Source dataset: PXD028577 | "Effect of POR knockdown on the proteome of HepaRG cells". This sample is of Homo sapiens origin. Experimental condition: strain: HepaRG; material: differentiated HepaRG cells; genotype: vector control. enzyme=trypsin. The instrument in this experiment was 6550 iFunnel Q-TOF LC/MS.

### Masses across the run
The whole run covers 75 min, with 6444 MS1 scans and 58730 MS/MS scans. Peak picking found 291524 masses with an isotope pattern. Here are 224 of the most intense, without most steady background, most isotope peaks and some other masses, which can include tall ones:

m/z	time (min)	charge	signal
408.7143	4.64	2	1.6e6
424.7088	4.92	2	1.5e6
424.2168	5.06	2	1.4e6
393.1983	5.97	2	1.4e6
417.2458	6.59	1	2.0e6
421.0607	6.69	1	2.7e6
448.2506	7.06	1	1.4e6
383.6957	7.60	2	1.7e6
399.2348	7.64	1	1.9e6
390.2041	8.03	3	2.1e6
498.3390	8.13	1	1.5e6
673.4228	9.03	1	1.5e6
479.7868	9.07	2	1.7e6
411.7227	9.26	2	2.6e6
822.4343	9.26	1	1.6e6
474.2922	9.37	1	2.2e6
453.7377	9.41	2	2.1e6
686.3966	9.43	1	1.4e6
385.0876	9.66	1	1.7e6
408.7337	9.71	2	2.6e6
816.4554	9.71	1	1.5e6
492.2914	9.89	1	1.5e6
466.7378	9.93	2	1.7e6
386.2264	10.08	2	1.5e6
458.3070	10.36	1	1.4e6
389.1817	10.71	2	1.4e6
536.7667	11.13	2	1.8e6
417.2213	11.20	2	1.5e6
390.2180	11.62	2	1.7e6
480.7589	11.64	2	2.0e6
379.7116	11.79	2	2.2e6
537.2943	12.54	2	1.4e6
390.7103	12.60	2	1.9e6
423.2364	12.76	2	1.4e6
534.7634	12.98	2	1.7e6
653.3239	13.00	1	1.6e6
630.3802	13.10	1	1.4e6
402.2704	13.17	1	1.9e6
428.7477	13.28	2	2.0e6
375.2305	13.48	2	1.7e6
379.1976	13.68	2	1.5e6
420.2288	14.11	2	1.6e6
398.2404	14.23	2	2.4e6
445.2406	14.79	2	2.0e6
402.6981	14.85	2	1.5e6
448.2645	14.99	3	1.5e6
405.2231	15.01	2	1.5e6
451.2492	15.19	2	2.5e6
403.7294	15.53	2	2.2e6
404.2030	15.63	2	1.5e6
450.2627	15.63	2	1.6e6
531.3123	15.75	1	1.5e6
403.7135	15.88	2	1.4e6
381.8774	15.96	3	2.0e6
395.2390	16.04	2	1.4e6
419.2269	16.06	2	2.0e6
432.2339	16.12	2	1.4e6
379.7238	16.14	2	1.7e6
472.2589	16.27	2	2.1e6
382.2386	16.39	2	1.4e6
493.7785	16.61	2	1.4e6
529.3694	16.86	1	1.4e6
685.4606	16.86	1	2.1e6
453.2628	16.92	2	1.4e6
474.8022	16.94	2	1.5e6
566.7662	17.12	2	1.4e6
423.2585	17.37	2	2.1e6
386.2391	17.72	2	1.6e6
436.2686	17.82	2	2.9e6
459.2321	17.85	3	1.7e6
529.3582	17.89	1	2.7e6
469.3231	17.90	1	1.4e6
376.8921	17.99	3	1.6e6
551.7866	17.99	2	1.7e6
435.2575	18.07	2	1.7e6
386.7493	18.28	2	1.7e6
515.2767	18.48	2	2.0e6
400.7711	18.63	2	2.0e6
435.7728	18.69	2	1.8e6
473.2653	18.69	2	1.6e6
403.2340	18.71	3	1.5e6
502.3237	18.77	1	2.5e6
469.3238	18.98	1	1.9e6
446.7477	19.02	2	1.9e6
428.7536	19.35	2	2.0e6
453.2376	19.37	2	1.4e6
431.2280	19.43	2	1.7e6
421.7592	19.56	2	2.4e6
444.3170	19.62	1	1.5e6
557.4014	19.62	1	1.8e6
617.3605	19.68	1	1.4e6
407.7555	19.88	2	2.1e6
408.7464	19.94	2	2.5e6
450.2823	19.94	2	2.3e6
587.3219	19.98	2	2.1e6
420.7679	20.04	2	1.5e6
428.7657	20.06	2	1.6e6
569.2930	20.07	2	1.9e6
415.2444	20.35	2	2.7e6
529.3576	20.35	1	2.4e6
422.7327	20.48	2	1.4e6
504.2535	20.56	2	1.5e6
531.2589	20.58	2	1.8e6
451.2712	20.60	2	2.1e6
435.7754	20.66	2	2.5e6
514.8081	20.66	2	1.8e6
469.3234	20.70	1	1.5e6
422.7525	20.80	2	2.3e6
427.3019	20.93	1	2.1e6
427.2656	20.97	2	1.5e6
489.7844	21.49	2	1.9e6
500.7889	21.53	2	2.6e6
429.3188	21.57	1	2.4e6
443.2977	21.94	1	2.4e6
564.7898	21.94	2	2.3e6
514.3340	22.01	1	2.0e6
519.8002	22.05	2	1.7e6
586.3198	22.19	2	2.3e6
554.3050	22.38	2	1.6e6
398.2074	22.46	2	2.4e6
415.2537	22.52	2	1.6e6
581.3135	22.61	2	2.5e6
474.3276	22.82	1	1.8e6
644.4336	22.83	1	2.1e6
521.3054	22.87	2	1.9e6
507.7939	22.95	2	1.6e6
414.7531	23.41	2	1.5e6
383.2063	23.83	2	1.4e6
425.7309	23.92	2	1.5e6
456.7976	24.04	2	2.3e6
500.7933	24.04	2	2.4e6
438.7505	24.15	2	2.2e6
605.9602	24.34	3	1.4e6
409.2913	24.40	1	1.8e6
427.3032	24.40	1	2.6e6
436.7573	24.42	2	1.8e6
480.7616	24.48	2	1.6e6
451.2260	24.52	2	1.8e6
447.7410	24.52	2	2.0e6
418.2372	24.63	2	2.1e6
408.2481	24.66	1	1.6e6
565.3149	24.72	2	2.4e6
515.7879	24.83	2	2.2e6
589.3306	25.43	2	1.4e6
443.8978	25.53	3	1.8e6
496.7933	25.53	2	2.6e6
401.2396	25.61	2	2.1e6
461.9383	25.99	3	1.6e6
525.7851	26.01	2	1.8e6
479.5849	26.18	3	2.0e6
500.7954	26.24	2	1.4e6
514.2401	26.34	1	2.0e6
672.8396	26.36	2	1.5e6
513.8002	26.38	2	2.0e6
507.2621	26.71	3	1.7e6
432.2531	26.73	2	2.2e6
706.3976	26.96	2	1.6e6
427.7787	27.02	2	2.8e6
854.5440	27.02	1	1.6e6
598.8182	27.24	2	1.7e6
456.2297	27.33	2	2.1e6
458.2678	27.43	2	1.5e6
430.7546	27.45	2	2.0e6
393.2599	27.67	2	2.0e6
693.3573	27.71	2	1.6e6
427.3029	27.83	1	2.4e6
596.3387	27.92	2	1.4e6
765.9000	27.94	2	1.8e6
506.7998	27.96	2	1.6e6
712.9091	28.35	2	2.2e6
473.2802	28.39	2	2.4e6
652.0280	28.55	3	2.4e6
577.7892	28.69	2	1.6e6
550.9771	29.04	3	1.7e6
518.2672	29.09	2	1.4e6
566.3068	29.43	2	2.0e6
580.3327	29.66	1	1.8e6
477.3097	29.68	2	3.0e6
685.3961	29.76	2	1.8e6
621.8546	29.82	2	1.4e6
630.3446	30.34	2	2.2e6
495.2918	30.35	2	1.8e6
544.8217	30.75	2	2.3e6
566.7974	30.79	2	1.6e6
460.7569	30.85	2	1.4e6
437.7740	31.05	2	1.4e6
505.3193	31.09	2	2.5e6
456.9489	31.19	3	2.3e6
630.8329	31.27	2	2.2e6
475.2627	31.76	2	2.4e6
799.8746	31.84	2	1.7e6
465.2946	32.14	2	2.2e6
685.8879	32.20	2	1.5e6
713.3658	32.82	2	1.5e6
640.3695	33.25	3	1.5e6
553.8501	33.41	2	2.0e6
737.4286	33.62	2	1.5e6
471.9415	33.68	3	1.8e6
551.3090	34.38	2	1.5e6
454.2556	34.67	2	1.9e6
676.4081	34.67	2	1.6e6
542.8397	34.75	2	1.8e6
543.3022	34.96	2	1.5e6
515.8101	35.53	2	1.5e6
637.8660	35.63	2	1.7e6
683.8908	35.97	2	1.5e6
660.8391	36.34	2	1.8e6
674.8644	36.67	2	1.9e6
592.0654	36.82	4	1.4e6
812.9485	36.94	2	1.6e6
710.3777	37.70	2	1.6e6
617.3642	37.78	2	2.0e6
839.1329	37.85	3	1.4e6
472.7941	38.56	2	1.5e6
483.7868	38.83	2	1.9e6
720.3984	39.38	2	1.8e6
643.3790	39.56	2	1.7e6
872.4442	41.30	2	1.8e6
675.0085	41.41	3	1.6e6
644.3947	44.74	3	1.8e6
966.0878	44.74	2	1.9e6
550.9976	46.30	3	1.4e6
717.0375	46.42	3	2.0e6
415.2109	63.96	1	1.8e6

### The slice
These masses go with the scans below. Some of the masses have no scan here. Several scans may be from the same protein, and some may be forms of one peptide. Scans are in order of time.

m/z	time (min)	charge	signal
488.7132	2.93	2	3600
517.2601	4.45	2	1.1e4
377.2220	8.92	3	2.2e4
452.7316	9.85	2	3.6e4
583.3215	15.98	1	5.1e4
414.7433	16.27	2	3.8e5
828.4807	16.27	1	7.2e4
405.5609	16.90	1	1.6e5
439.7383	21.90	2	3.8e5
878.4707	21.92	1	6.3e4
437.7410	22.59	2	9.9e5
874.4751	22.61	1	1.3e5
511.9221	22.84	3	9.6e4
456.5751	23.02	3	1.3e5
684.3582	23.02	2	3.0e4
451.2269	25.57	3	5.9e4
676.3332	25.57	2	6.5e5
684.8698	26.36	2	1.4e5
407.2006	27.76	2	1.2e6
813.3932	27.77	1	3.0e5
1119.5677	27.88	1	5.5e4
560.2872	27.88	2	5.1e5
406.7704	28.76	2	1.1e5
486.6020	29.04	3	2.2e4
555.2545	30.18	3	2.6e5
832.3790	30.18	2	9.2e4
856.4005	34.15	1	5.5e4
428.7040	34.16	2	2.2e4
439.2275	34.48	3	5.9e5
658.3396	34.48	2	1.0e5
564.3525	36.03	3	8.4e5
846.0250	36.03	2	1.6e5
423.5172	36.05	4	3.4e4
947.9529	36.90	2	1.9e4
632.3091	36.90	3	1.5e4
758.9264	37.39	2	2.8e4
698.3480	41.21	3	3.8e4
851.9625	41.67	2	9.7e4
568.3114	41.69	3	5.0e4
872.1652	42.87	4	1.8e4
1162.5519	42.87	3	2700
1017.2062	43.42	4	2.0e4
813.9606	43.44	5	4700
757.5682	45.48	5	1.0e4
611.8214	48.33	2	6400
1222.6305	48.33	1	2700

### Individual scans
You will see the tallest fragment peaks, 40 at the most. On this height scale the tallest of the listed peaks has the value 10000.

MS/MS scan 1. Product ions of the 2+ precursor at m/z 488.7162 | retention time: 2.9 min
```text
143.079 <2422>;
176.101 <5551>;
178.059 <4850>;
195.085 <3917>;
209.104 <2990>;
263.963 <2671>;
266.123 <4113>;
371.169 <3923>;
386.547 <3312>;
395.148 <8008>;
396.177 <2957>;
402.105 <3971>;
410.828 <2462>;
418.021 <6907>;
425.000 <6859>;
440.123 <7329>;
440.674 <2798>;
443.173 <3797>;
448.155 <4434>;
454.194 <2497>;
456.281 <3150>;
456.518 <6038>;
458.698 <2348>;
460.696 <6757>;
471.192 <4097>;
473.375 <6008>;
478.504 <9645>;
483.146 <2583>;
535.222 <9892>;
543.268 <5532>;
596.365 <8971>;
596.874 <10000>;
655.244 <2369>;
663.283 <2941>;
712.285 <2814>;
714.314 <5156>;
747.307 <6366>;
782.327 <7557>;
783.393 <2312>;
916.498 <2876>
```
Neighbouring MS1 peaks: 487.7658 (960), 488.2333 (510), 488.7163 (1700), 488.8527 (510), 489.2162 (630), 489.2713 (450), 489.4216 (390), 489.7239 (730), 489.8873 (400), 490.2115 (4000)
Annotation:
y4	535.222
y5 +Q	663.283
b2 +AA	143.079
Matches:
  AAGNQMNDR - strong, 90%

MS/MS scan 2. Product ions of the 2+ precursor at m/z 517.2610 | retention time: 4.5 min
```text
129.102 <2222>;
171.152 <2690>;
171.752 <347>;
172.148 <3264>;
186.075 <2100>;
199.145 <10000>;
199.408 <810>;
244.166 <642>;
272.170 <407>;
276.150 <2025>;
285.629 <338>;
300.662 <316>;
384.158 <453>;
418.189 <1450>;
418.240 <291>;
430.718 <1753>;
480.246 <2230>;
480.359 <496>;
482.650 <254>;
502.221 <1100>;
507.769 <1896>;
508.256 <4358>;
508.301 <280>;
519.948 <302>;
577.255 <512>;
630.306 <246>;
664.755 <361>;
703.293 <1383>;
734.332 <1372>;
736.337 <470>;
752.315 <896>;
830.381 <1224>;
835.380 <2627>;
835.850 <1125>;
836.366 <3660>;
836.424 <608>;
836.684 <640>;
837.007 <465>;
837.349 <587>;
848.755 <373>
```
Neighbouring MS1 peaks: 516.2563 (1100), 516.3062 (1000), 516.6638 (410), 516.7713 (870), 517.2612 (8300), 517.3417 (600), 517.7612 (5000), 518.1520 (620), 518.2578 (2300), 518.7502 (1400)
Annotation:
y7	734.332
y8 +T	835.380
y8++	418.189
b2 +VV	199.145
b6	630.306
b8 +EA	830.381
y1-H2O	129.102
a2	171.152
precursor-H2O++	508.256
Matches:
  VVTSENEAGK - strong, 90%

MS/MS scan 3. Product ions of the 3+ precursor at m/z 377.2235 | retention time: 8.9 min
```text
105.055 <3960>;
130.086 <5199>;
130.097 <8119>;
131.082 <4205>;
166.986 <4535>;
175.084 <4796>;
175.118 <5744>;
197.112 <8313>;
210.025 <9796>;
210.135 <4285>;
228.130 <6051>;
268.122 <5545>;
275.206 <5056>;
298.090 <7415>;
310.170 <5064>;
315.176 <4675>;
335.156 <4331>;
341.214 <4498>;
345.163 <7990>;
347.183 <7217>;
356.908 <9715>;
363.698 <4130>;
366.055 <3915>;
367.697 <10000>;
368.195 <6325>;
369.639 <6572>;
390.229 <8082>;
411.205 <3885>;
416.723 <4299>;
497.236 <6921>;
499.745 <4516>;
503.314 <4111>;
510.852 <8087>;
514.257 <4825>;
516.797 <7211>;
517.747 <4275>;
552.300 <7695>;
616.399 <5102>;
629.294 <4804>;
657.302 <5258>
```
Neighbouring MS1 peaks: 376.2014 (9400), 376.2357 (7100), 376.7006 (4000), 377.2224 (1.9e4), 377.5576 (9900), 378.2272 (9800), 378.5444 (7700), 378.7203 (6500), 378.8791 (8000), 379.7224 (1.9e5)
Annotation:
y2 +KK	275.206
y3 +D	390.229
y4 +I	503.314
y5 +L	616.399
b4	514.257
y1-NH3	130.086
b3-NH3	368.195
b4-NH3	497.236
Matches:
  VREELIDKK - very strong, 99%

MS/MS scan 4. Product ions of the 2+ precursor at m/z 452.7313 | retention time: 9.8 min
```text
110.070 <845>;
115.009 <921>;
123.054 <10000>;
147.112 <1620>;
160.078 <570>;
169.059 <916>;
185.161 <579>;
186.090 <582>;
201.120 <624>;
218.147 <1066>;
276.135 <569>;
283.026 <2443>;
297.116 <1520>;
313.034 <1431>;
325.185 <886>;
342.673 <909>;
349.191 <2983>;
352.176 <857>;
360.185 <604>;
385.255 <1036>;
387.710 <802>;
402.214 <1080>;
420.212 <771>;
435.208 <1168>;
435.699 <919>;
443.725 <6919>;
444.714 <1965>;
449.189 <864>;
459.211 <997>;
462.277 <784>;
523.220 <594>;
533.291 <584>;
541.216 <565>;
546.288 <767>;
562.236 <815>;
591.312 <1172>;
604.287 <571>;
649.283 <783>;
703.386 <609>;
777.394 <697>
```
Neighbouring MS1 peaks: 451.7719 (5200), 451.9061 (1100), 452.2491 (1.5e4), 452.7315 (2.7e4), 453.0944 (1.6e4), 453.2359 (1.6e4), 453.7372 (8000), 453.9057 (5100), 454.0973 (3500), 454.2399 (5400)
Annotation:
y1 +K	147.112
y2 +A	218.147
y3 +M	349.191
y4 +L	462.277
y5 +E	591.312
y6++ +Q	360.185
b2 +QG	186.090
y2-NH3	201.120
b2-NH3	169.059
b3-NH3	297.116
precursor-H2O++	443.725
Matches:
  QGQELMAK - very strong, 99%

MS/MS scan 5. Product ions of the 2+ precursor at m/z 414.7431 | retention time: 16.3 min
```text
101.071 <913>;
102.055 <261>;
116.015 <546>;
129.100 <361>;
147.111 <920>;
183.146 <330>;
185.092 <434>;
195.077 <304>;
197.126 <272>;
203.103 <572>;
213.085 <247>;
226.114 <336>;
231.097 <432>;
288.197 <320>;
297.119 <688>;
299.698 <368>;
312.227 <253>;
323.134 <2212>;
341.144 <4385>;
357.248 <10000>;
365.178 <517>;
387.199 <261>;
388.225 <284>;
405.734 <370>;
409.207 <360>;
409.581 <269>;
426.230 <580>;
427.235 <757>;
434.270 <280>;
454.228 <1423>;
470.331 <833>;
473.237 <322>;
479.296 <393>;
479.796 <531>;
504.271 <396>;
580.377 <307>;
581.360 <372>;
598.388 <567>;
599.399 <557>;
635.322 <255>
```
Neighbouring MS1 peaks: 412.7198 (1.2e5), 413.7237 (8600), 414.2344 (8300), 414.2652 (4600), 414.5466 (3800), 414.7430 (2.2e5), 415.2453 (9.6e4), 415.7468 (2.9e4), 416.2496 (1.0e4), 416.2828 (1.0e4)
Annotation:
y1 +K	147.111
y3 +PL	357.248
y4 +I	470.331
y5 +Q	598.388
y5++	299.698
b2 +ET	231.097
y1-H2O	129.100
y5-NH3	581.360
b2-H2O	213.085
b3-H2O	341.144
b4-H2O	454.228
a1	102.055
a2	203.103
precursor-H2O++	405.734
Imm-Q	101.071
Matches:
  ETQIPLK - very strong, 99%

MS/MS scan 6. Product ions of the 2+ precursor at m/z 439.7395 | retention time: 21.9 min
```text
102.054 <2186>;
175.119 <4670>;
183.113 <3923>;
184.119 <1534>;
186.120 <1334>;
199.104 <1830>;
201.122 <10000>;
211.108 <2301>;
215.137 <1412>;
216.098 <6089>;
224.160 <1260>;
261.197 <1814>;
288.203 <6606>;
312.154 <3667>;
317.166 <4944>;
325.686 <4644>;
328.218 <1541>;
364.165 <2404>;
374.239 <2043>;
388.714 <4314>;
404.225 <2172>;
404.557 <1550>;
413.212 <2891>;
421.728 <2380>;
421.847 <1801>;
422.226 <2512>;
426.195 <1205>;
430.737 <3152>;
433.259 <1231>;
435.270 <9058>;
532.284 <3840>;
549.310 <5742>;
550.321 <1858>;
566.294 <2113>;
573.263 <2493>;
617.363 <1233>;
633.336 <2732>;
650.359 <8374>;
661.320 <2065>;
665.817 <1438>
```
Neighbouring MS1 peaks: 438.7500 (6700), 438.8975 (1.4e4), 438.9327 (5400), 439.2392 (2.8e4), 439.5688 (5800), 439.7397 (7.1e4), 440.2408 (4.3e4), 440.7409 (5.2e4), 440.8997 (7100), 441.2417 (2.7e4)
Annotation:
y1 +R	175.119
y2 +L	288.203
y3 +F	435.270
y4 +N	549.310
y5 +T	650.359
y5++	325.686
y4-NH3	532.284
y5-NH3	633.336
y5-NH3++	317.166
b2-H2O	211.108
b3-H2O	312.154
b4-H2O	426.195
b5-H2O	573.263
a1	102.054
a2	201.122
precursor-H2O++	430.737
internal-TN	216.098
Matches:
  EVTNFLR - very strong, 99%

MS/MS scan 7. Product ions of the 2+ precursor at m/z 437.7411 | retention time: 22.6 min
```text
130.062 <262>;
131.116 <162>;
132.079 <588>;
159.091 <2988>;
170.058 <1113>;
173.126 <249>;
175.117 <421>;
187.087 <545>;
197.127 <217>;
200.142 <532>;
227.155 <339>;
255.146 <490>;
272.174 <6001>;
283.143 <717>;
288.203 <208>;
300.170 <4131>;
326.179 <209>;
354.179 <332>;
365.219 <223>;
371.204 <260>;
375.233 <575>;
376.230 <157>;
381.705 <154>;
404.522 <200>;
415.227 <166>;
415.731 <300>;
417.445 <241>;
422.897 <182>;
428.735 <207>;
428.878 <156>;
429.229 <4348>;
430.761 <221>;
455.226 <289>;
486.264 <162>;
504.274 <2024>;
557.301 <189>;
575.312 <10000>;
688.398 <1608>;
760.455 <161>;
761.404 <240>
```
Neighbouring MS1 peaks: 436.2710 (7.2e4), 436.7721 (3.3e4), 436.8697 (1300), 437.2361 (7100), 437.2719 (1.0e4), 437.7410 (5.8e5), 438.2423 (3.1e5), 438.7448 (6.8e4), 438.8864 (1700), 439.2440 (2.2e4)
Annotation:
y1 +R	175.117
y2 +I	288.203
y3 +S	375.233
y4 +E	504.274
y5 +A	575.312
y6 +L	688.398
b2 +WL	300.170
b3 +A	371.204
y4-H2O	486.264
y5-H2O	557.301
a2	272.174
precursor-H2O++	428.735
precursor-NH3++	429.229
Imm-W	159.091
Matches:
  WLAESIR - very strong, 99%

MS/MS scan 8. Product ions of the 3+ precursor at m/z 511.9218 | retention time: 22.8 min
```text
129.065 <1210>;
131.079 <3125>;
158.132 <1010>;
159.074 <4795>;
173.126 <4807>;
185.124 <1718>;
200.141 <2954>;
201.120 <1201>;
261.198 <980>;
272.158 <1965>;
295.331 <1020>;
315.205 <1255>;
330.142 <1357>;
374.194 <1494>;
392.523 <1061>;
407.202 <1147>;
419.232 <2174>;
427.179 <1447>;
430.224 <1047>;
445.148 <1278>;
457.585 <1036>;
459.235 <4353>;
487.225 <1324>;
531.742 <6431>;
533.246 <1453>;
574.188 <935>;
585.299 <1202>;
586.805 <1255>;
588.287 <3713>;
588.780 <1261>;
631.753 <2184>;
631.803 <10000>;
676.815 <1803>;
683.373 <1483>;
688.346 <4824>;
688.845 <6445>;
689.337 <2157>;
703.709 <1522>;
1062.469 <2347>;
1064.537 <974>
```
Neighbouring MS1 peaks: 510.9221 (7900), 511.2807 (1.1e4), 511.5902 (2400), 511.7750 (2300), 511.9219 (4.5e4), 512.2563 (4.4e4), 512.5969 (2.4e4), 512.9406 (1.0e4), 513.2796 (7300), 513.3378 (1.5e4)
Annotation:
y5++	374.194
y8 +AED	1062.469
y8++	531.742
y9++ +I	588.287
y10++ +S	631.803
y11++ +I	688.346
y11+++	459.235
b2 +SA	159.074
b3 +I	272.158
y7-H2O++	487.225
a2	131.079
internal-IS-CO	173.126
internal-IS	201.120
y11++ isotope	688.845
Matches:
  SAISIAEDEEWKR - weak, 60%
  SAISLAEDEEWKR - very weak, 25%

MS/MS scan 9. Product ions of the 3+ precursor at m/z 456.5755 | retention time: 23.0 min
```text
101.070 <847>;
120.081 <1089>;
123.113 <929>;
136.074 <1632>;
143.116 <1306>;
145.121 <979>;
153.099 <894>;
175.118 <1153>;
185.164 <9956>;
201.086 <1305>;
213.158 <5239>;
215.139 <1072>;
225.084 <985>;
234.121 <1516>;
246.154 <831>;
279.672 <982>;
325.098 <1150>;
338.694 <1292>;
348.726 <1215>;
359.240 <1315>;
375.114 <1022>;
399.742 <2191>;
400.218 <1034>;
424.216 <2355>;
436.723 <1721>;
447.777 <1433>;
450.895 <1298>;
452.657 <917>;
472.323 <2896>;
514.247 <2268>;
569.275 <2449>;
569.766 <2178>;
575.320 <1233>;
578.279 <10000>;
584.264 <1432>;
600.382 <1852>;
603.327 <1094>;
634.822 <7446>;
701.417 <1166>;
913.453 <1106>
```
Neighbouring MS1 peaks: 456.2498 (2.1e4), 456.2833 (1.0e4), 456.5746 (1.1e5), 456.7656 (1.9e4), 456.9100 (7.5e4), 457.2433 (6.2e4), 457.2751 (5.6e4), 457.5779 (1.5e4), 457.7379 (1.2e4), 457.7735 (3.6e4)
Annotation:
y7	913.453
y8++ +N	514.247
y9++ +Q	578.279
y10++ +L	634.822
b2 +VL	213.158
y9-H2O++	569.275
y9-NH3++	569.766
a2	185.164
precursor-NH3+++	450.895
Imm-Q	101.070
Imm-F	120.081
Matches:
  VLQNFSFKPC[Carbamidomethyl]K - strong, 90%

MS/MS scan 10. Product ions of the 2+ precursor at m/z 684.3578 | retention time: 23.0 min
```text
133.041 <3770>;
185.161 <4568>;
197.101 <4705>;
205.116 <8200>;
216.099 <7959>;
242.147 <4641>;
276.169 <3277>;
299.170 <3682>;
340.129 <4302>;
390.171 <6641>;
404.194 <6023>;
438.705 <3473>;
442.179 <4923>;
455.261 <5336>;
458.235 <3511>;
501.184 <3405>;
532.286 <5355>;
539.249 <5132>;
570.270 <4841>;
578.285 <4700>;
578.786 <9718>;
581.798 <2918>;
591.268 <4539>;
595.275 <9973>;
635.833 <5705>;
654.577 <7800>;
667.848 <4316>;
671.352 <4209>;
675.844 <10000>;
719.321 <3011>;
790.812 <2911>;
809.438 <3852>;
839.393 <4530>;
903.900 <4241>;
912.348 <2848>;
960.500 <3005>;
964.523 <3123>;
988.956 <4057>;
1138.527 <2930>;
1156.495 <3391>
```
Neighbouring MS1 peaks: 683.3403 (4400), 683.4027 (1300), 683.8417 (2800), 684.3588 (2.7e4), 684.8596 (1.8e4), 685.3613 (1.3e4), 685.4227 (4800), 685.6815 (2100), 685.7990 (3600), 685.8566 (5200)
Annotation:
y3 +PC[Carbamidomethyl]K	404.194
y4 +K	532.286
y9++	578.285
b4	455.261
b8	964.523
y9-NH3	1138.527
b6-H2O	671.352
precursor-NH3++	675.844
Matches:
  VLQNFSFKPC[Carbamidomethyl]K - strong, 90%

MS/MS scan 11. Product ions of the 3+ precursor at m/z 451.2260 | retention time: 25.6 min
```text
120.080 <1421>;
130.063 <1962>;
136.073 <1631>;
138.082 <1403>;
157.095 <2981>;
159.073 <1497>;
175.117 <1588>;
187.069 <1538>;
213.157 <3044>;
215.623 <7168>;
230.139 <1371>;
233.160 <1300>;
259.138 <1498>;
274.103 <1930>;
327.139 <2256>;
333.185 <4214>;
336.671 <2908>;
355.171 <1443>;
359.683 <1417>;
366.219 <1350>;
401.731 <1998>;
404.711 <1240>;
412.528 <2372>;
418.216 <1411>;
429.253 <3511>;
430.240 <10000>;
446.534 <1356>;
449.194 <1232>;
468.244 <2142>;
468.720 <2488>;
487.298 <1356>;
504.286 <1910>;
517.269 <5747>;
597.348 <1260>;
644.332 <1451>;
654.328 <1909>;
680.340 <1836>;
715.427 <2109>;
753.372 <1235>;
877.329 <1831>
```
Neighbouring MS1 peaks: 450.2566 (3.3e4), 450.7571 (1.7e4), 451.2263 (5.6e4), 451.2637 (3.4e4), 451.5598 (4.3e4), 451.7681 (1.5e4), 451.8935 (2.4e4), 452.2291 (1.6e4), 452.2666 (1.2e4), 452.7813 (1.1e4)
Annotation:
y1 +R	175.117
y3 +GT	333.185
y4 +P	430.240
y4++	215.623
y5 +S	517.269
y5++	259.138
y6 +Y	680.340
b2 +VL	213.157
y8-NH3++	468.720
b5-H2O	468.244
b6-H2O	654.328
internal-DA	187.069
internal-DAS	274.103
Imm-Y	136.073
Matches:
  VLDASWYSPGTR - very strong, 99%

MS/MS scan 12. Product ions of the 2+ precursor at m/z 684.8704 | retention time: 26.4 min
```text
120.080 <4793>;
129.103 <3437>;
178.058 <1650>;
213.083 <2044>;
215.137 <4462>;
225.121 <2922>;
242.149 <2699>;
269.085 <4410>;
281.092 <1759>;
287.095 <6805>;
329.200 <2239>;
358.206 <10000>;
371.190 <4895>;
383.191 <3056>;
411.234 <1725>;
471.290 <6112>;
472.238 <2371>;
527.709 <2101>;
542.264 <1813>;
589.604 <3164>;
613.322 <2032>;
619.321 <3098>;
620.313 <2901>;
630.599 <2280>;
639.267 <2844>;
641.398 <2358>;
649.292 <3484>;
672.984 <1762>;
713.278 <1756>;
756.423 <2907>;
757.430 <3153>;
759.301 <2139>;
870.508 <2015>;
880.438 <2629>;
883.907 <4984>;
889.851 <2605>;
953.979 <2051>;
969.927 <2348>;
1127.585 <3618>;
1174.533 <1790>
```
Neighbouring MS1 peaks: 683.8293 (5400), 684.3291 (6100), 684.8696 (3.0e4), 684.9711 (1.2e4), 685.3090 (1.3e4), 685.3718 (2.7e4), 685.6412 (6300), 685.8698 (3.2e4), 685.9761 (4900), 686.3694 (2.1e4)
Annotation:
y3 +PNK	358.206
y4 +L	471.290
y6 +AV	641.398
y7 +D	756.423
y10 +EEI	1127.585
b2 +LQ	242.149
b3 +E	371.190
b5 +EI	613.322
y1-H2O	129.103
y11-H2O++	619.321
b2-NH3	225.121
b8-H2O	880.438
Matches:
  LQEEIDAVLPNK - very strong, 99%

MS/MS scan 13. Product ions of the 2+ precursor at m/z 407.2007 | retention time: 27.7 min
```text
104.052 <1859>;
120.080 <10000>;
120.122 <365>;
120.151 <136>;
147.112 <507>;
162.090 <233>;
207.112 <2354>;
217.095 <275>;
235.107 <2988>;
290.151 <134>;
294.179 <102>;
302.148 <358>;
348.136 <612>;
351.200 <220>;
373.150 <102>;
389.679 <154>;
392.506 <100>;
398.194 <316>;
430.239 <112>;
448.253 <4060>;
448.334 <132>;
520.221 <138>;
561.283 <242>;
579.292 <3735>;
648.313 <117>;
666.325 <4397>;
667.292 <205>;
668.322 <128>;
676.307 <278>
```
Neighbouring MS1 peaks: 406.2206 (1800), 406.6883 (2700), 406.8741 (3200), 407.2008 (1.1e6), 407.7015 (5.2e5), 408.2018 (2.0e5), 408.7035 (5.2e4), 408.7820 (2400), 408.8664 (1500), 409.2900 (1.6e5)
Annotation:
y1 +K	147.112
y2 +F	294.179
y3 +G	351.200
y4 +P	448.253
y5 +M	579.292
y5++	290.151
y6 +S	666.325
b2 +FS	235.107
b5 +MPG	520.221
b6 +F	667.292
y6-H2O	648.313
b2-H2O	217.095
b3-H2O	348.136
a2	207.112
precursor-H2O++	398.194
internal-PGF	302.148
internal-SMPG	373.150
Imm-M	104.052
Imm-F	120.080
Matches:
  FSMPGFK - very strong, 99%

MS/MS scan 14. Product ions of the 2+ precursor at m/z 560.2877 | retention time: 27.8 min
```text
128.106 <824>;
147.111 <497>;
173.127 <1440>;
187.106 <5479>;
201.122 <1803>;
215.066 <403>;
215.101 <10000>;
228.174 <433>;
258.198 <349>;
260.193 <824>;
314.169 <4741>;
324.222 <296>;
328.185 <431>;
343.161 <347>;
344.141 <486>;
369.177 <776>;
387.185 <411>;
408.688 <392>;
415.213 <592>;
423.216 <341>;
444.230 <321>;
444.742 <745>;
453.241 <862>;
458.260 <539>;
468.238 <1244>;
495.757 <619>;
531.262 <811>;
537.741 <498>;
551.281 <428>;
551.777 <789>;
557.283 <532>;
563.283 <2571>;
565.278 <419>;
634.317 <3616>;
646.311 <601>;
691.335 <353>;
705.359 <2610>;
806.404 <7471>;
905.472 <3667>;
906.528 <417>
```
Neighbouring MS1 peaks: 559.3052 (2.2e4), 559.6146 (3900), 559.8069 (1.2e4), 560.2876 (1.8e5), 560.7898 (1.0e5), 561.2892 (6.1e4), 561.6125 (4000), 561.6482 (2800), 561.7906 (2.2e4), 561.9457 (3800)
Annotation:
y1 +K	147.111
y2 +L	260.193
y5 +GDM	563.283
y6 +A	634.317
y7 +A	705.359
y8 +T	806.404
y9 +V	905.472
y9++	453.241
b2 +DV	215.101
b3 +V	314.169
b4 +T	415.213
b6 +AA	557.283
y9-H2O++	444.230
b5-H2O	468.238
a2	187.106
precursor-H2O++	551.281
precursor-NH3++	551.777
internal-VT-CO	173.127
internal-VT	201.122
Matches:
  DVVTAAGDMLK - very strong, 99%

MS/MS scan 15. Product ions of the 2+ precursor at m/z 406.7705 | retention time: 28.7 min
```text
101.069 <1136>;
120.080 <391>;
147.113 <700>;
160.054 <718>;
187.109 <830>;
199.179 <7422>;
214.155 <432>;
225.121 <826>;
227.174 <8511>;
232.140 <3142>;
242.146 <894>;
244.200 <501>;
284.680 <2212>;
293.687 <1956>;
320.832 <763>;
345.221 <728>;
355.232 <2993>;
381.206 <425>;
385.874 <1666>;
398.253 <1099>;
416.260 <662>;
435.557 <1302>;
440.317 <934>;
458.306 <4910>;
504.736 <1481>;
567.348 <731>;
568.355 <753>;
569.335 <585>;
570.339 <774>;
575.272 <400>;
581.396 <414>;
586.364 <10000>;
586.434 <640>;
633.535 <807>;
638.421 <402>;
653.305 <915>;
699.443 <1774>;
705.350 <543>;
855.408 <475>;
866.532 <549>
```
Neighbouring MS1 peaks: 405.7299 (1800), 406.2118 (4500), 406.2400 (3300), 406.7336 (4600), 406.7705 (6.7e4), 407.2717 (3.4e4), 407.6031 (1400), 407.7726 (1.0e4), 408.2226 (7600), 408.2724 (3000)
Annotation:
y2 +GR	232.140
y3 +L	345.221
y4 +L	458.306
y5 +Q	586.364
y5++	293.687
y6 +I	699.443
b2 +LI	227.174
b3 +Q	355.232
b5 +LL	581.396
b6 +G	638.421
y5-NH3	569.335
a2	199.179
precursor-NH3++	398.253
Imm-Q	101.069
Matches:
  LIQLLGR - moderate, 70%
  LLQLLGR - very weak, 25%

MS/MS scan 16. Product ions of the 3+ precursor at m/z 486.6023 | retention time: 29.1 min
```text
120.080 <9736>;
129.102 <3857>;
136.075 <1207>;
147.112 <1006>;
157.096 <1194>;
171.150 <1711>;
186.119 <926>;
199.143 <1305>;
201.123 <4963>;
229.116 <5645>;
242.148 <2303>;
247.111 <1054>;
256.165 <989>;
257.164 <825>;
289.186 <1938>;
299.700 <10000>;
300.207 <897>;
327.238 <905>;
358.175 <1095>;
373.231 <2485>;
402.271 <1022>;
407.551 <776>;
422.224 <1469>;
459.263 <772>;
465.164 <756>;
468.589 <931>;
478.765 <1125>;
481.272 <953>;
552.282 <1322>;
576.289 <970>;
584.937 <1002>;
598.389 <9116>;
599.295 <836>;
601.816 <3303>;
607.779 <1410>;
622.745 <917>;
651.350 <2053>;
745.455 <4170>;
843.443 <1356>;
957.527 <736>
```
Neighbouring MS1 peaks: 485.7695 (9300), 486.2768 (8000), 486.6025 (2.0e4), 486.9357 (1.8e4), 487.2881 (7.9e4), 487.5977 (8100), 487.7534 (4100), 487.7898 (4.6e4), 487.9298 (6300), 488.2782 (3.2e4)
Annotation:
y7	843.443
y7++	422.224
y8++ +I	478.765
y9++ +M[Oxidation]	552.282
y10++ +V	601.816
y11++ +V	651.350
b2 +GV	157.096
b3 +V	256.165
a2	129.102
internal-M[Oxidation]IP	358.175
internal-VVM[Oxidation]I	459.263
Imm-Y	136.075
Matches:
  GVVVM[Oxidation]IPSYALHR - strong, 90%
Probably co-isolated: EVFPVLAAK/2 at m/z 487.29, with y1 147.112, b2 229.116, y3 289.186, y4 402.271, y6 598.389, y7 745.455

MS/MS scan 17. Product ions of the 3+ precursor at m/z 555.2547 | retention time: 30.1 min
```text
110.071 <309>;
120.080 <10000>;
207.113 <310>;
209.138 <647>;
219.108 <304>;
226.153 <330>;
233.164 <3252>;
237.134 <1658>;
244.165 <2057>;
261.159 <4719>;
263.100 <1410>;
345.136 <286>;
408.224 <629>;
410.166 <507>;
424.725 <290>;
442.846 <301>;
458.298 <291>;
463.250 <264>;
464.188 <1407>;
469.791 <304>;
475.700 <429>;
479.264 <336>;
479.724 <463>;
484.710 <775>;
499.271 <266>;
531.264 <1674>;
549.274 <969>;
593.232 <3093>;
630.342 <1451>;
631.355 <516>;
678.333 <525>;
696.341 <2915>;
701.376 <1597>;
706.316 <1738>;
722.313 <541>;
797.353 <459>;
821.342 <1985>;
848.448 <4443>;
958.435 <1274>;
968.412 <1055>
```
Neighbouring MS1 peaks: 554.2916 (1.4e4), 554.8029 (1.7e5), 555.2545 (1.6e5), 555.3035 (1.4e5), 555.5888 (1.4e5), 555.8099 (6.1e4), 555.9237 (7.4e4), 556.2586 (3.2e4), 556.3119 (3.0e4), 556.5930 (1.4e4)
Annotation:
y3 +EC[Carbamidomethyl]R	464.188
y4 +E	593.232
y5 +I	706.316
y6 +D	821.342
y7 +F	968.412
y7++	484.710
b2 +HV	237.134
b6	549.274
b7 +F	696.341
b9 +FD	958.435
b9++	479.724
y7-H2O++	475.700
b6-H2O	531.264
b7-H2O	678.333
a2	209.138
internal-FD	263.100
internal-FFD	410.166
Imm-H	110.071
Imm-F	120.080
Matches:
  HVPGASFFDIEEC[Carbamidomethyl]R - very strong, 99%

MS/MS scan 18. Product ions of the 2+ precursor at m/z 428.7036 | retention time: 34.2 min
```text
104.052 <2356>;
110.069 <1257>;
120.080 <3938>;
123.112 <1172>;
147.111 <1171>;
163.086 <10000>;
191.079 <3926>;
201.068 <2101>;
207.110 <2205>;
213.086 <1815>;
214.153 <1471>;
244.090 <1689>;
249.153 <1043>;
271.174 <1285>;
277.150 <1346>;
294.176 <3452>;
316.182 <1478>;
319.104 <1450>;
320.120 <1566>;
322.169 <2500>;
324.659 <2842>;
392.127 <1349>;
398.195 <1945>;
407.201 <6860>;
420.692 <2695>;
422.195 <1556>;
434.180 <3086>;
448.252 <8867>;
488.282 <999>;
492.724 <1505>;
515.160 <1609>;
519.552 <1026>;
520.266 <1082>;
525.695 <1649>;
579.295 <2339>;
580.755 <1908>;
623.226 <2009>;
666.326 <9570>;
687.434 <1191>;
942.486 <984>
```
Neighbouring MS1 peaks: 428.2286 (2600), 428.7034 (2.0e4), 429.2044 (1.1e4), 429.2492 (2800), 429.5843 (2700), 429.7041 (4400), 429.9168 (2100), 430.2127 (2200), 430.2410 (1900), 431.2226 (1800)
Compared with scan 13, this peptide measures about 43.01 Da heavier. Shared peaks include scan 13's y1, y2, y4, y5 and y6.
Annotation:
y1 +K	147.111
y2 +F	294.176
y4 +PG	448.252
y5 +M	579.295
y6 +S	666.326
b1 +[Carbamyl]-F	191.079
y2-NH3	277.150
y6-H2O++	324.659
a1	163.086
Imm-M	104.052
Imm-F	120.080
Matches:
  [Carbamyl]-FSMPGFK - strong, 90%

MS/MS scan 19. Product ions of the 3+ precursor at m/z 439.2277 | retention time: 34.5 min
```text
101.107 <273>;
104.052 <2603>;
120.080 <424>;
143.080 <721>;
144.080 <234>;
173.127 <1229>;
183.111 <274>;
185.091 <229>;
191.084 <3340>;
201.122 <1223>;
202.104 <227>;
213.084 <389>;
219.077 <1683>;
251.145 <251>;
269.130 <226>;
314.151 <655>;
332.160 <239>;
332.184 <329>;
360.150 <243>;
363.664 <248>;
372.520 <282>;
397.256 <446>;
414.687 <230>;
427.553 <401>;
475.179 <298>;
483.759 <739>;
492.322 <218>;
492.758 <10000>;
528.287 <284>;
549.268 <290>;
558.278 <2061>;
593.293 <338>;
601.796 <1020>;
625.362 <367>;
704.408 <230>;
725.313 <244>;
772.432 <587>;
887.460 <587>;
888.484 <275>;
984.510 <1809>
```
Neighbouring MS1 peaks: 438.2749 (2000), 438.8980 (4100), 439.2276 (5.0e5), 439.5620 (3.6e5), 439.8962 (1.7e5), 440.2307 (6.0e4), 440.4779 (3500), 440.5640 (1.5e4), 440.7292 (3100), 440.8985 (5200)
Annotation:
y3 +HLK	397.256
y5 +DL	625.362
y6 +F	772.432
y7 +D	887.460
y8 +P	984.510
y8++	492.758
y9++ +M	558.278
y9+++	372.520
y10++ +S	601.796
b2 +IS	201.122
b3 +M	332.160
y8-H2O++	483.759
y9-H2O++	549.268
b2-H2O	183.111
b3-H2O	314.151
a2	173.127
internal-PD-CO	185.091
internal-SM-CO	191.084
internal-PD	213.084
internal-SM	219.077
internal-PDFD	475.179
Imm-K	101.107
Imm-M	104.052
Imm-F	120.080
Matches:
  ISMPDFDLHLK - very strong, 99%

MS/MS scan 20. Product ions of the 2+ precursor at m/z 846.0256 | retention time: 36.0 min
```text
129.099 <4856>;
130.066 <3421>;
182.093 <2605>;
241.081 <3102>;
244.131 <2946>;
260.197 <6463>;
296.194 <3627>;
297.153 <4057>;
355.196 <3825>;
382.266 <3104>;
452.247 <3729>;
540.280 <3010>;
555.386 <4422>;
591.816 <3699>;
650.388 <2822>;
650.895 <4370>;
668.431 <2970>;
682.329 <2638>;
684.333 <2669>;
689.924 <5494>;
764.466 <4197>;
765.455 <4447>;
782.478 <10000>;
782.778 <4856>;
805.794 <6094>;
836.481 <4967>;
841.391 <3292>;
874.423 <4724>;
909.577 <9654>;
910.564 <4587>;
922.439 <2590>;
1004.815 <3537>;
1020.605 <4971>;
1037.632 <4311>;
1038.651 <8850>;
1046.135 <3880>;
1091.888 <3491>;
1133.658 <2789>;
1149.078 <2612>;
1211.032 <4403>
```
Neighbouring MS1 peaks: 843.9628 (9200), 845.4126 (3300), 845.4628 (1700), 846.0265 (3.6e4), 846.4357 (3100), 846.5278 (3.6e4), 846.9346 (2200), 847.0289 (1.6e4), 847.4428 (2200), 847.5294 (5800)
Annotation:
y2 +LK	260.197
y5 +PVV	555.386
y8 +PEK	909.577
y9 +Q	1037.632
b8	782.478
y9-NH3	1020.605
b3-H2O	296.194
b8-H2O	764.466
b8-NH3	765.455
internal-PEK	355.196
internal-PEKP	452.247
internal-PEKPVV	650.388
Matches:
  LSLGGLLQPEKPVVLK - strong, 90%

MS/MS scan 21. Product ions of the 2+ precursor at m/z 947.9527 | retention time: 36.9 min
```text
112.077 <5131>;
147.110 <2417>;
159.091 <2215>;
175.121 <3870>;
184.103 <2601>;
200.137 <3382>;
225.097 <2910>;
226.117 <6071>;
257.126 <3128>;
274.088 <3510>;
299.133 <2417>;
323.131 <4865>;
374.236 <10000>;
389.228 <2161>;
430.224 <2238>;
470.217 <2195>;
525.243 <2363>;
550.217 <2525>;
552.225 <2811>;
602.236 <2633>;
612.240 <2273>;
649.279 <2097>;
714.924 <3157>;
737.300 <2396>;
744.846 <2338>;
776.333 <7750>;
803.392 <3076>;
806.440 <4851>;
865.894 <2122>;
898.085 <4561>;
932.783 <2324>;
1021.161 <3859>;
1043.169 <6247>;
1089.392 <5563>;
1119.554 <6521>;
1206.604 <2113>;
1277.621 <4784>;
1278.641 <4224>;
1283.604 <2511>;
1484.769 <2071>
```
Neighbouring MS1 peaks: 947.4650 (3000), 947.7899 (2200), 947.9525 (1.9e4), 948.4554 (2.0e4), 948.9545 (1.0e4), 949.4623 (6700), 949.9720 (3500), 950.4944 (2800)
Annotation:
y1 +K	147.110
y3 +NL	374.236
y7	806.440
y10 +PES	1119.554
y11 +S	1206.604
y12 +A	1277.621
b3 +GPA	226.117
b8	776.333
Matches:
  GPAFNMASPESDFGINLK - strong, 90%

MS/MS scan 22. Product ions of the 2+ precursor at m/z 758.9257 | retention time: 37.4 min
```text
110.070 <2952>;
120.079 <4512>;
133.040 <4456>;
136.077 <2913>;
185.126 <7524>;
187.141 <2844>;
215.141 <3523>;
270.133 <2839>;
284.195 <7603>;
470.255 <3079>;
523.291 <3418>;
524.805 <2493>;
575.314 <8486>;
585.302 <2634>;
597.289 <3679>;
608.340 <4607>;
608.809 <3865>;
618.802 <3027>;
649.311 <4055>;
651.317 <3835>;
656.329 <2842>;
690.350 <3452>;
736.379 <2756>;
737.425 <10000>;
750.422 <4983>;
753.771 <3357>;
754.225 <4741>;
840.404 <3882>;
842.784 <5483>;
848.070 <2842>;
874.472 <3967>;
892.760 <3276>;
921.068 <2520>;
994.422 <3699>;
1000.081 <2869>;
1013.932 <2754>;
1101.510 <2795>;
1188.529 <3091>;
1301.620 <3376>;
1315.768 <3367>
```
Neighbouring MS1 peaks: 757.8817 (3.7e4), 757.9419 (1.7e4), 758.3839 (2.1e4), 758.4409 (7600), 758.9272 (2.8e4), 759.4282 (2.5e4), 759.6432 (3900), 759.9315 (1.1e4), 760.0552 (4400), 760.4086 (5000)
Annotation:
y5	575.314
y7 +WL	874.472
y8++ +K[Carbamyl]	523.291
b2 +AL	185.126
b3 +V	284.195
y10-NH3++	608.809
precursor-NH3++	750.422
Matches:
  ALVSTK[Carbamyl]WLAESIR - weak, 40%

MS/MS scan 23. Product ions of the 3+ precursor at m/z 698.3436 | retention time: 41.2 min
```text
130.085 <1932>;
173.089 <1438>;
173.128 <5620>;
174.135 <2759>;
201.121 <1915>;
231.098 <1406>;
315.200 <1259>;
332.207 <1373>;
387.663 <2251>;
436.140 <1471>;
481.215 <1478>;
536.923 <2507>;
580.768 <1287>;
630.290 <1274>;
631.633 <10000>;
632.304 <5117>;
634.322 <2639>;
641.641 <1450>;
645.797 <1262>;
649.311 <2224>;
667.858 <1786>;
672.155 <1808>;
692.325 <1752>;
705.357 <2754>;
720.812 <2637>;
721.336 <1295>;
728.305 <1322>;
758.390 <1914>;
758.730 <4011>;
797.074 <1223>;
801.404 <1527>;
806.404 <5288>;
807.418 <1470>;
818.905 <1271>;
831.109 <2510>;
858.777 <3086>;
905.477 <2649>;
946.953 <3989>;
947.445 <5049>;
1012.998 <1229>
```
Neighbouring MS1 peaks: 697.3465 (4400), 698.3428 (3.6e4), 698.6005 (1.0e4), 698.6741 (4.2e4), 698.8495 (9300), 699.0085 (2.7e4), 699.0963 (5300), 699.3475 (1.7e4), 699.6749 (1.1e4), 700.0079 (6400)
Against scan 14, the neutral mass is about 973.45 Da heavier. Shared peaks include scan 14's y6, y7, y8 and y9.
Annotation:
y6	634.322
y7 +A	705.357
y8 +T	806.404
y9 +V	905.477
y17++	946.953
y17+++	631.633
b2 +SL	201.121
y1-NH3	130.085
b13-H2O++	721.336
a2	173.128
precursor-H2O+++	692.325
Matches:
  SLPC[Carbamidomethyl]DIC[Carbamidomethyl]KDVVTAAGDMLK - strong, 90%

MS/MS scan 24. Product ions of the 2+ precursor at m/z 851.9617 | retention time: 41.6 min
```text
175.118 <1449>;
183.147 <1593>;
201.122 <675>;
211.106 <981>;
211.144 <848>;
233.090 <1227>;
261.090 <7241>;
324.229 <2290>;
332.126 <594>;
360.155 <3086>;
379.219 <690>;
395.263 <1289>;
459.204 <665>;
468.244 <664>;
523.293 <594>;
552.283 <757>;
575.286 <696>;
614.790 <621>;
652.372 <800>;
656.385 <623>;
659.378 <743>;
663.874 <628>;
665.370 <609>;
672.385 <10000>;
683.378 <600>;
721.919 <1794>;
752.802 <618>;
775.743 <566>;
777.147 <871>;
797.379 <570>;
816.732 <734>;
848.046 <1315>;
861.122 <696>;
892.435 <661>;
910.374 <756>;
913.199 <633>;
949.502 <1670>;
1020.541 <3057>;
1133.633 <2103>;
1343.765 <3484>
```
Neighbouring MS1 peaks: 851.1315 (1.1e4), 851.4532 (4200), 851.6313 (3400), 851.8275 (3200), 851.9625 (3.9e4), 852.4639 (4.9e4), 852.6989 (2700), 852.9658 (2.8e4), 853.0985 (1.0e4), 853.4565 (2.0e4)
Annotation:
y1 +R	175.118
y8	949.502
y9 +A	1020.541
y10 +I	1133.633
y12 +PI	1343.765
y12++	672.385
y13++ +V	721.919
b2 +EM	261.090
b3 +V	360.155
b6 +PII	683.378
y12-NH3++	663.874
b5-H2O	552.283
b6-H2O	665.370
internal-PI-CO	183.147
internal-PI	211.144
internal-PII	324.229
internal-PIIA	395.263
Matches:
  EMVPIIAQYGDVLVR - strong, 90%

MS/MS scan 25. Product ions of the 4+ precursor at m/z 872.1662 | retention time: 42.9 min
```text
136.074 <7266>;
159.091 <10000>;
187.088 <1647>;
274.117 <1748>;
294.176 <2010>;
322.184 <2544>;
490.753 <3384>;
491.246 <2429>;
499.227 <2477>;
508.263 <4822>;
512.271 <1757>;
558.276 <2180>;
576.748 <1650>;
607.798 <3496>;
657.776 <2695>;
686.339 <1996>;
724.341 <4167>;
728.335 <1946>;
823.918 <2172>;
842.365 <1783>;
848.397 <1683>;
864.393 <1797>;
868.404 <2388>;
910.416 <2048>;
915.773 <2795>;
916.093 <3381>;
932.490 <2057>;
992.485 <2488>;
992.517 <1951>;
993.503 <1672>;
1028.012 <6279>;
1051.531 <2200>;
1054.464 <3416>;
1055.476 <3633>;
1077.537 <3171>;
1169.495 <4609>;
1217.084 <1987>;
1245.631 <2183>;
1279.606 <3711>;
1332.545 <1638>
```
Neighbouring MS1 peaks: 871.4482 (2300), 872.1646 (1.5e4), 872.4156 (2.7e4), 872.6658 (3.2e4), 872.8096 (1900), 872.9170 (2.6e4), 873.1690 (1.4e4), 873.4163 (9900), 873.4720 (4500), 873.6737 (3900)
Annotation:
y2 +FR	322.184
y3 +W	508.263
y5 +SE	724.341
y6 +W	910.416
y7++ +S	499.227
y8 +G	1054.464
y9 +D	1169.495
y10 +Y	1332.545
b10++	490.753
b11 +A	1051.531
b12++ +Y	607.798
b16+++	558.276
b19++ +PDV	992.485
b20++ +A	1028.012
b21++ +V	1077.537
b29+++	1055.476
y10-H2O++	657.776
b25-H2O++	1279.606
internal-SW	274.117
Imm-Y	136.074
Imm-W	159.091
Matches:
  GVTAC[Carbamidomethyl]HVALAAYLC[Carbamidomethyl]GKPDVAVYDGSWSEWFR - strong, 90%

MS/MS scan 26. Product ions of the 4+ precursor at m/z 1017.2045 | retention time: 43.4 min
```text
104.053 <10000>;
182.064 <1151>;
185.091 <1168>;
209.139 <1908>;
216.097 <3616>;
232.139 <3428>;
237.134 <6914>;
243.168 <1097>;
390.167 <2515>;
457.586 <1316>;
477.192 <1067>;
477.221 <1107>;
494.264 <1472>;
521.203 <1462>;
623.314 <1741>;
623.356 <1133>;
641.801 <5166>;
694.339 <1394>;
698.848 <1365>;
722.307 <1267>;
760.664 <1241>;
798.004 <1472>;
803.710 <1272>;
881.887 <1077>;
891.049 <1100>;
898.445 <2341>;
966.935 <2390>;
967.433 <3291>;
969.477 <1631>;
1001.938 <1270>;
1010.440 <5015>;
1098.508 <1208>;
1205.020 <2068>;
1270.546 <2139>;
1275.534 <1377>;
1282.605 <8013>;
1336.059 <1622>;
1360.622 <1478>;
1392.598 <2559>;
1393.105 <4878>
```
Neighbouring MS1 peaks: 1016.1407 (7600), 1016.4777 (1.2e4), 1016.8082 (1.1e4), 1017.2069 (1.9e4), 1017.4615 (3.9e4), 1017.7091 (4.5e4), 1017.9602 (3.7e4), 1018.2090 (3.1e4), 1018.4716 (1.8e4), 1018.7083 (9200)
Annotation:
y2 +GR	232.139
y4 +YV	494.264
y5 +E	623.314
y6 +A	694.339
y8 +GF	898.445
y9 +A	969.477
y10 +E	1098.508
y12 +PS	1282.605
y12++	641.801
b2 +HV	237.134
b17++	966.935
b18++ +S	1010.440
b20+++ +PY	760.664
b21++ +E	1205.020
b22++ +M	1270.546
b23++ +M	1336.059
b23+++	891.049
b24++ +L	1392.598
b18-NH3++	1001.938
a2	209.139
internal-SP	185.091
internal-GAS	216.097
internal-PYE	390.167
internal-SPYE	477.192
internal-PYEM	521.203
Imm-M	104.053
b17++ isotope	967.433
b24++ isotope	1393.105
Matches:
  HVPGASFFDIEEC[Carbamidomethyl]RDTASPYEMMLPSEAGFAEYVGR - strong, 90%

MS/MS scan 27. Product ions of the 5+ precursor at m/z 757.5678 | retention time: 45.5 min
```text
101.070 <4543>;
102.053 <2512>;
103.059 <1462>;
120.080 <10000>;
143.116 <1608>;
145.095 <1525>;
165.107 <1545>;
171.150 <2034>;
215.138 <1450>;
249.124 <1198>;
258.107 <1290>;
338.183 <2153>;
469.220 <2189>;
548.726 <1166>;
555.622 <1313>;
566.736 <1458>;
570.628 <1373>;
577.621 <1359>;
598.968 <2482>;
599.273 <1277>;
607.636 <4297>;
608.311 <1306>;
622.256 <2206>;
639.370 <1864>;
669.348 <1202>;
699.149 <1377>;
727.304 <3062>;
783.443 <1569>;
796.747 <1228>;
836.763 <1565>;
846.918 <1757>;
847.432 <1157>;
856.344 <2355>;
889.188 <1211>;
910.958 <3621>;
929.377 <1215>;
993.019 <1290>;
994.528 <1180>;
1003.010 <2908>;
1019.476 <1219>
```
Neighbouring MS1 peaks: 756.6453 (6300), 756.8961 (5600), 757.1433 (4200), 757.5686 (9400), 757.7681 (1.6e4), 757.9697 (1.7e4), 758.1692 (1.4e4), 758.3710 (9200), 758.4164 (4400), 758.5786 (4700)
Annotation:
y2 +YR	338.183
y3 +M	469.220
y5 +EE	727.304
y6 +E	856.344
b15++	846.918
b16++ +Q	910.958
b16+++	607.636
b18++ +LA	1003.010
a2	171.150
internal-QE	258.107
Imm-Q	101.070
Imm-E	102.053
Imm-F	120.080
Matches:
  VVLEKPFGHDHFSAQQLATELGTFFQEEEMYR - weak, 60%

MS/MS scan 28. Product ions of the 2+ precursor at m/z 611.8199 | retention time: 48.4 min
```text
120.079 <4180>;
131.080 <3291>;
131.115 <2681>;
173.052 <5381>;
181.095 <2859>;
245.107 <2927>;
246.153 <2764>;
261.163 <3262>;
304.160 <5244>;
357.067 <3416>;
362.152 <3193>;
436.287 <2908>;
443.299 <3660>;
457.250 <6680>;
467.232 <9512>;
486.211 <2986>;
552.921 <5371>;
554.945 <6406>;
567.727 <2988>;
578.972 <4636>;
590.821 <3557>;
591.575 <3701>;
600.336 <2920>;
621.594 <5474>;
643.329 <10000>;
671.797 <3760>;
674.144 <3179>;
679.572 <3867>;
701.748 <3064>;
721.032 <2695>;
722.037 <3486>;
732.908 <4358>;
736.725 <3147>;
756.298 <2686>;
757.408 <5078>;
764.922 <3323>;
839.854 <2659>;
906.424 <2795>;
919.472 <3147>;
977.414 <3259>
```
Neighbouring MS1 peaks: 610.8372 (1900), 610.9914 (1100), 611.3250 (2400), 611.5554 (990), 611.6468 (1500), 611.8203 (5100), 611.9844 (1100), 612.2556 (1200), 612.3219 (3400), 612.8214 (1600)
Annotation:
y2 +AR	246.153
y4 +PN	457.250
y5 +W	643.329
y7 +YI	919.472
b2 +[Carbamyl]-FL	304.160
b3 +Y	467.232
Imm-F	120.079
Matches:
  [Carbamyl]-FLYIWPNAR - strong, 85%

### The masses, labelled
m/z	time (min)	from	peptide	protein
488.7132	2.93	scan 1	AAGNQMNDR	MIA3
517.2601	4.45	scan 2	VVTSENEAGK	NASP
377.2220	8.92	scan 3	VREELIDKK	IARS1
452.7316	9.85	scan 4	QGQELMAK	H6PD
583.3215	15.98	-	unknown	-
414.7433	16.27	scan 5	ETQIPLK	CYP3A4 (or a close relative)
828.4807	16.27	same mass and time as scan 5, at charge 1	ETQIPLK	CYP3A4 (or a close relative)
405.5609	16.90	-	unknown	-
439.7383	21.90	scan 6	EVTNFLR	CYP3A4
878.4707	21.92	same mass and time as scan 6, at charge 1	EVTNFLR	CYP3A4
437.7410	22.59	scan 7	WLAESIR	TST (or a close relative)
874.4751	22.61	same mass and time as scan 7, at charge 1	WLAESIR	TST (or a close relative)
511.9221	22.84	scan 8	SAISIAEDEEWKR (I or L uncertain)	CYP3A4 (or a close relative)
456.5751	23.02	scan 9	VLQNFSFKPC[Carbamidomethyl]K	CYP3A4 (or a close relative)
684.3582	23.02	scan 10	VLQNFSFKPC[Carbamidomethyl]K	CYP3A4 (or a close relative)
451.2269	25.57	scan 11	VLDASWYSPGTR	TST
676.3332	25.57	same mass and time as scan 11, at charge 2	VLDASWYSPGTR	TST
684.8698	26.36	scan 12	LQEEIDAVLPNK	CYP3A4 (or a close relative)
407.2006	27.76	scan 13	FSMPGFK	AHNAK
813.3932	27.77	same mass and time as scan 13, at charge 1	FSMPGFK	AHNAK
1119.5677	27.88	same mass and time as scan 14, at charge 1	DVVTAAGDMLK	PSAP
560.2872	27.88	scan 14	DVVTAAGDMLK	PSAP
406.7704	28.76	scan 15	LIQLLGR (I or L uncertain)	HACD3 (or a close relative)
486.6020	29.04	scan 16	GVVVM[Oxidation]IPSYALHR	CYP3A4
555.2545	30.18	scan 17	HVPGASFFDIEEC[Carbamidomethyl]R	TST
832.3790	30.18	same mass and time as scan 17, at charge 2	HVPGASFFDIEEC[Carbamidomethyl]R	TST
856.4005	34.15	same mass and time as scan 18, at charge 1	[Carbamyl]-FSMPGFK	AHNAK
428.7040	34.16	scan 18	[Carbamyl]-FSMPGFK	AHNAK
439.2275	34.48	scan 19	ISMPDFDLHLK	AHNAK
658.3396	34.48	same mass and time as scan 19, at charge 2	ISMPDFDLHLK	AHNAK
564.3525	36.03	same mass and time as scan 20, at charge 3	LSLGGLLQPEKPVVLK	CYP3A4
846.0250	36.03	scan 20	LSLGGLLQPEKPVVLK	CYP3A4
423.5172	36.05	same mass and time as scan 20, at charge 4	LSLGGLLQPEKPVVLK	CYP3A4
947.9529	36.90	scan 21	GPAFNMASPESDFGINLK	AHNAK
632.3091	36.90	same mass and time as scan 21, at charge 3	GPAFNMASPESDFGINLK	AHNAK
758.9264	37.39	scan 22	ALVSTK[Carbamyl]WLAESIR (only a guess)	TST, if the peptide is right
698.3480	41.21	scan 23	SLPC[Carbamidomethyl]DIC[Carbamidomethyl]KDVVTAAGDMLK	PSAP
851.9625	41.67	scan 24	EMVPIIAQYGDVLVR	CYP3A4 (or a close relative)
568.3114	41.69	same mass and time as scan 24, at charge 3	EMVPIIAQYGDVLVR	CYP3A4 (or a close relative)
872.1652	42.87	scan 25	GVTAC[Carbamidomethyl]HVALAAYLC[Carbamidomethyl]GKPDVAVYDGSWSEWFR	TST
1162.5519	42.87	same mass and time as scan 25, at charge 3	GVTAC[Carbamidomethyl]HVALAAYLC[Carbamidomethyl]GKPDVAVYDGSWSEWFR	TST
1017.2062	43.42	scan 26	HVPGASFFDIEEC[Carbamidomethyl]RDTASPYEMMLPSEAGFAEYVGR	TST
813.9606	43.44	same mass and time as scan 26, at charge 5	HVPGASFFDIEEC[Carbamidomethyl]RDTASPYEMMLPSEAGFAEYVGR	TST
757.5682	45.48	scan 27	VVLEKPFGHDHFSAQQLATELGTFFQEEEMYR (uncertain)	H6PD, if the peptide is right
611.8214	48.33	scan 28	[Carbamyl]-FLYIWPNAR	MCCC2
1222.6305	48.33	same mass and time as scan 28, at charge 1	[Carbamyl]-FLYIWPNAR	MCCC2

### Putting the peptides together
- Scans 5, 6, 8, 9, 10, 12, 16, 20 and 24: 8 peptides of Cytochrome P450 3A4 (CYP3A4, P08684). These scans cover residues 116-128, 144-158, 244-250, 331-342, 391-403 and 459-492 of its 503 residues. 5 of the peptides could also come from a close relative.
- Scans 7, 11, 17, 25 and 26: 5 peptides of Thiosulfate sulfurtransferase (TST, Q16762). These scans cover residues 15-21, 31-42, 52-87 and 251-281 of its 297 residues. 1 of the peptides could also come from a close relative. Scan 22 may belong here too.
- Scans 13, 18, 19 and 21: 3 peptides of Neuroblast differentiation-associated protein AHNAK (AHNAK, Q09666). These scans cover residues 885-891, 2579-2589 and 5545-5562 of its 5890 residues.
- Scans 14 and 23: 2 peptides of Prosaposin (PSAP, P07602). These scans cover residues 60-78 of its 524 residues.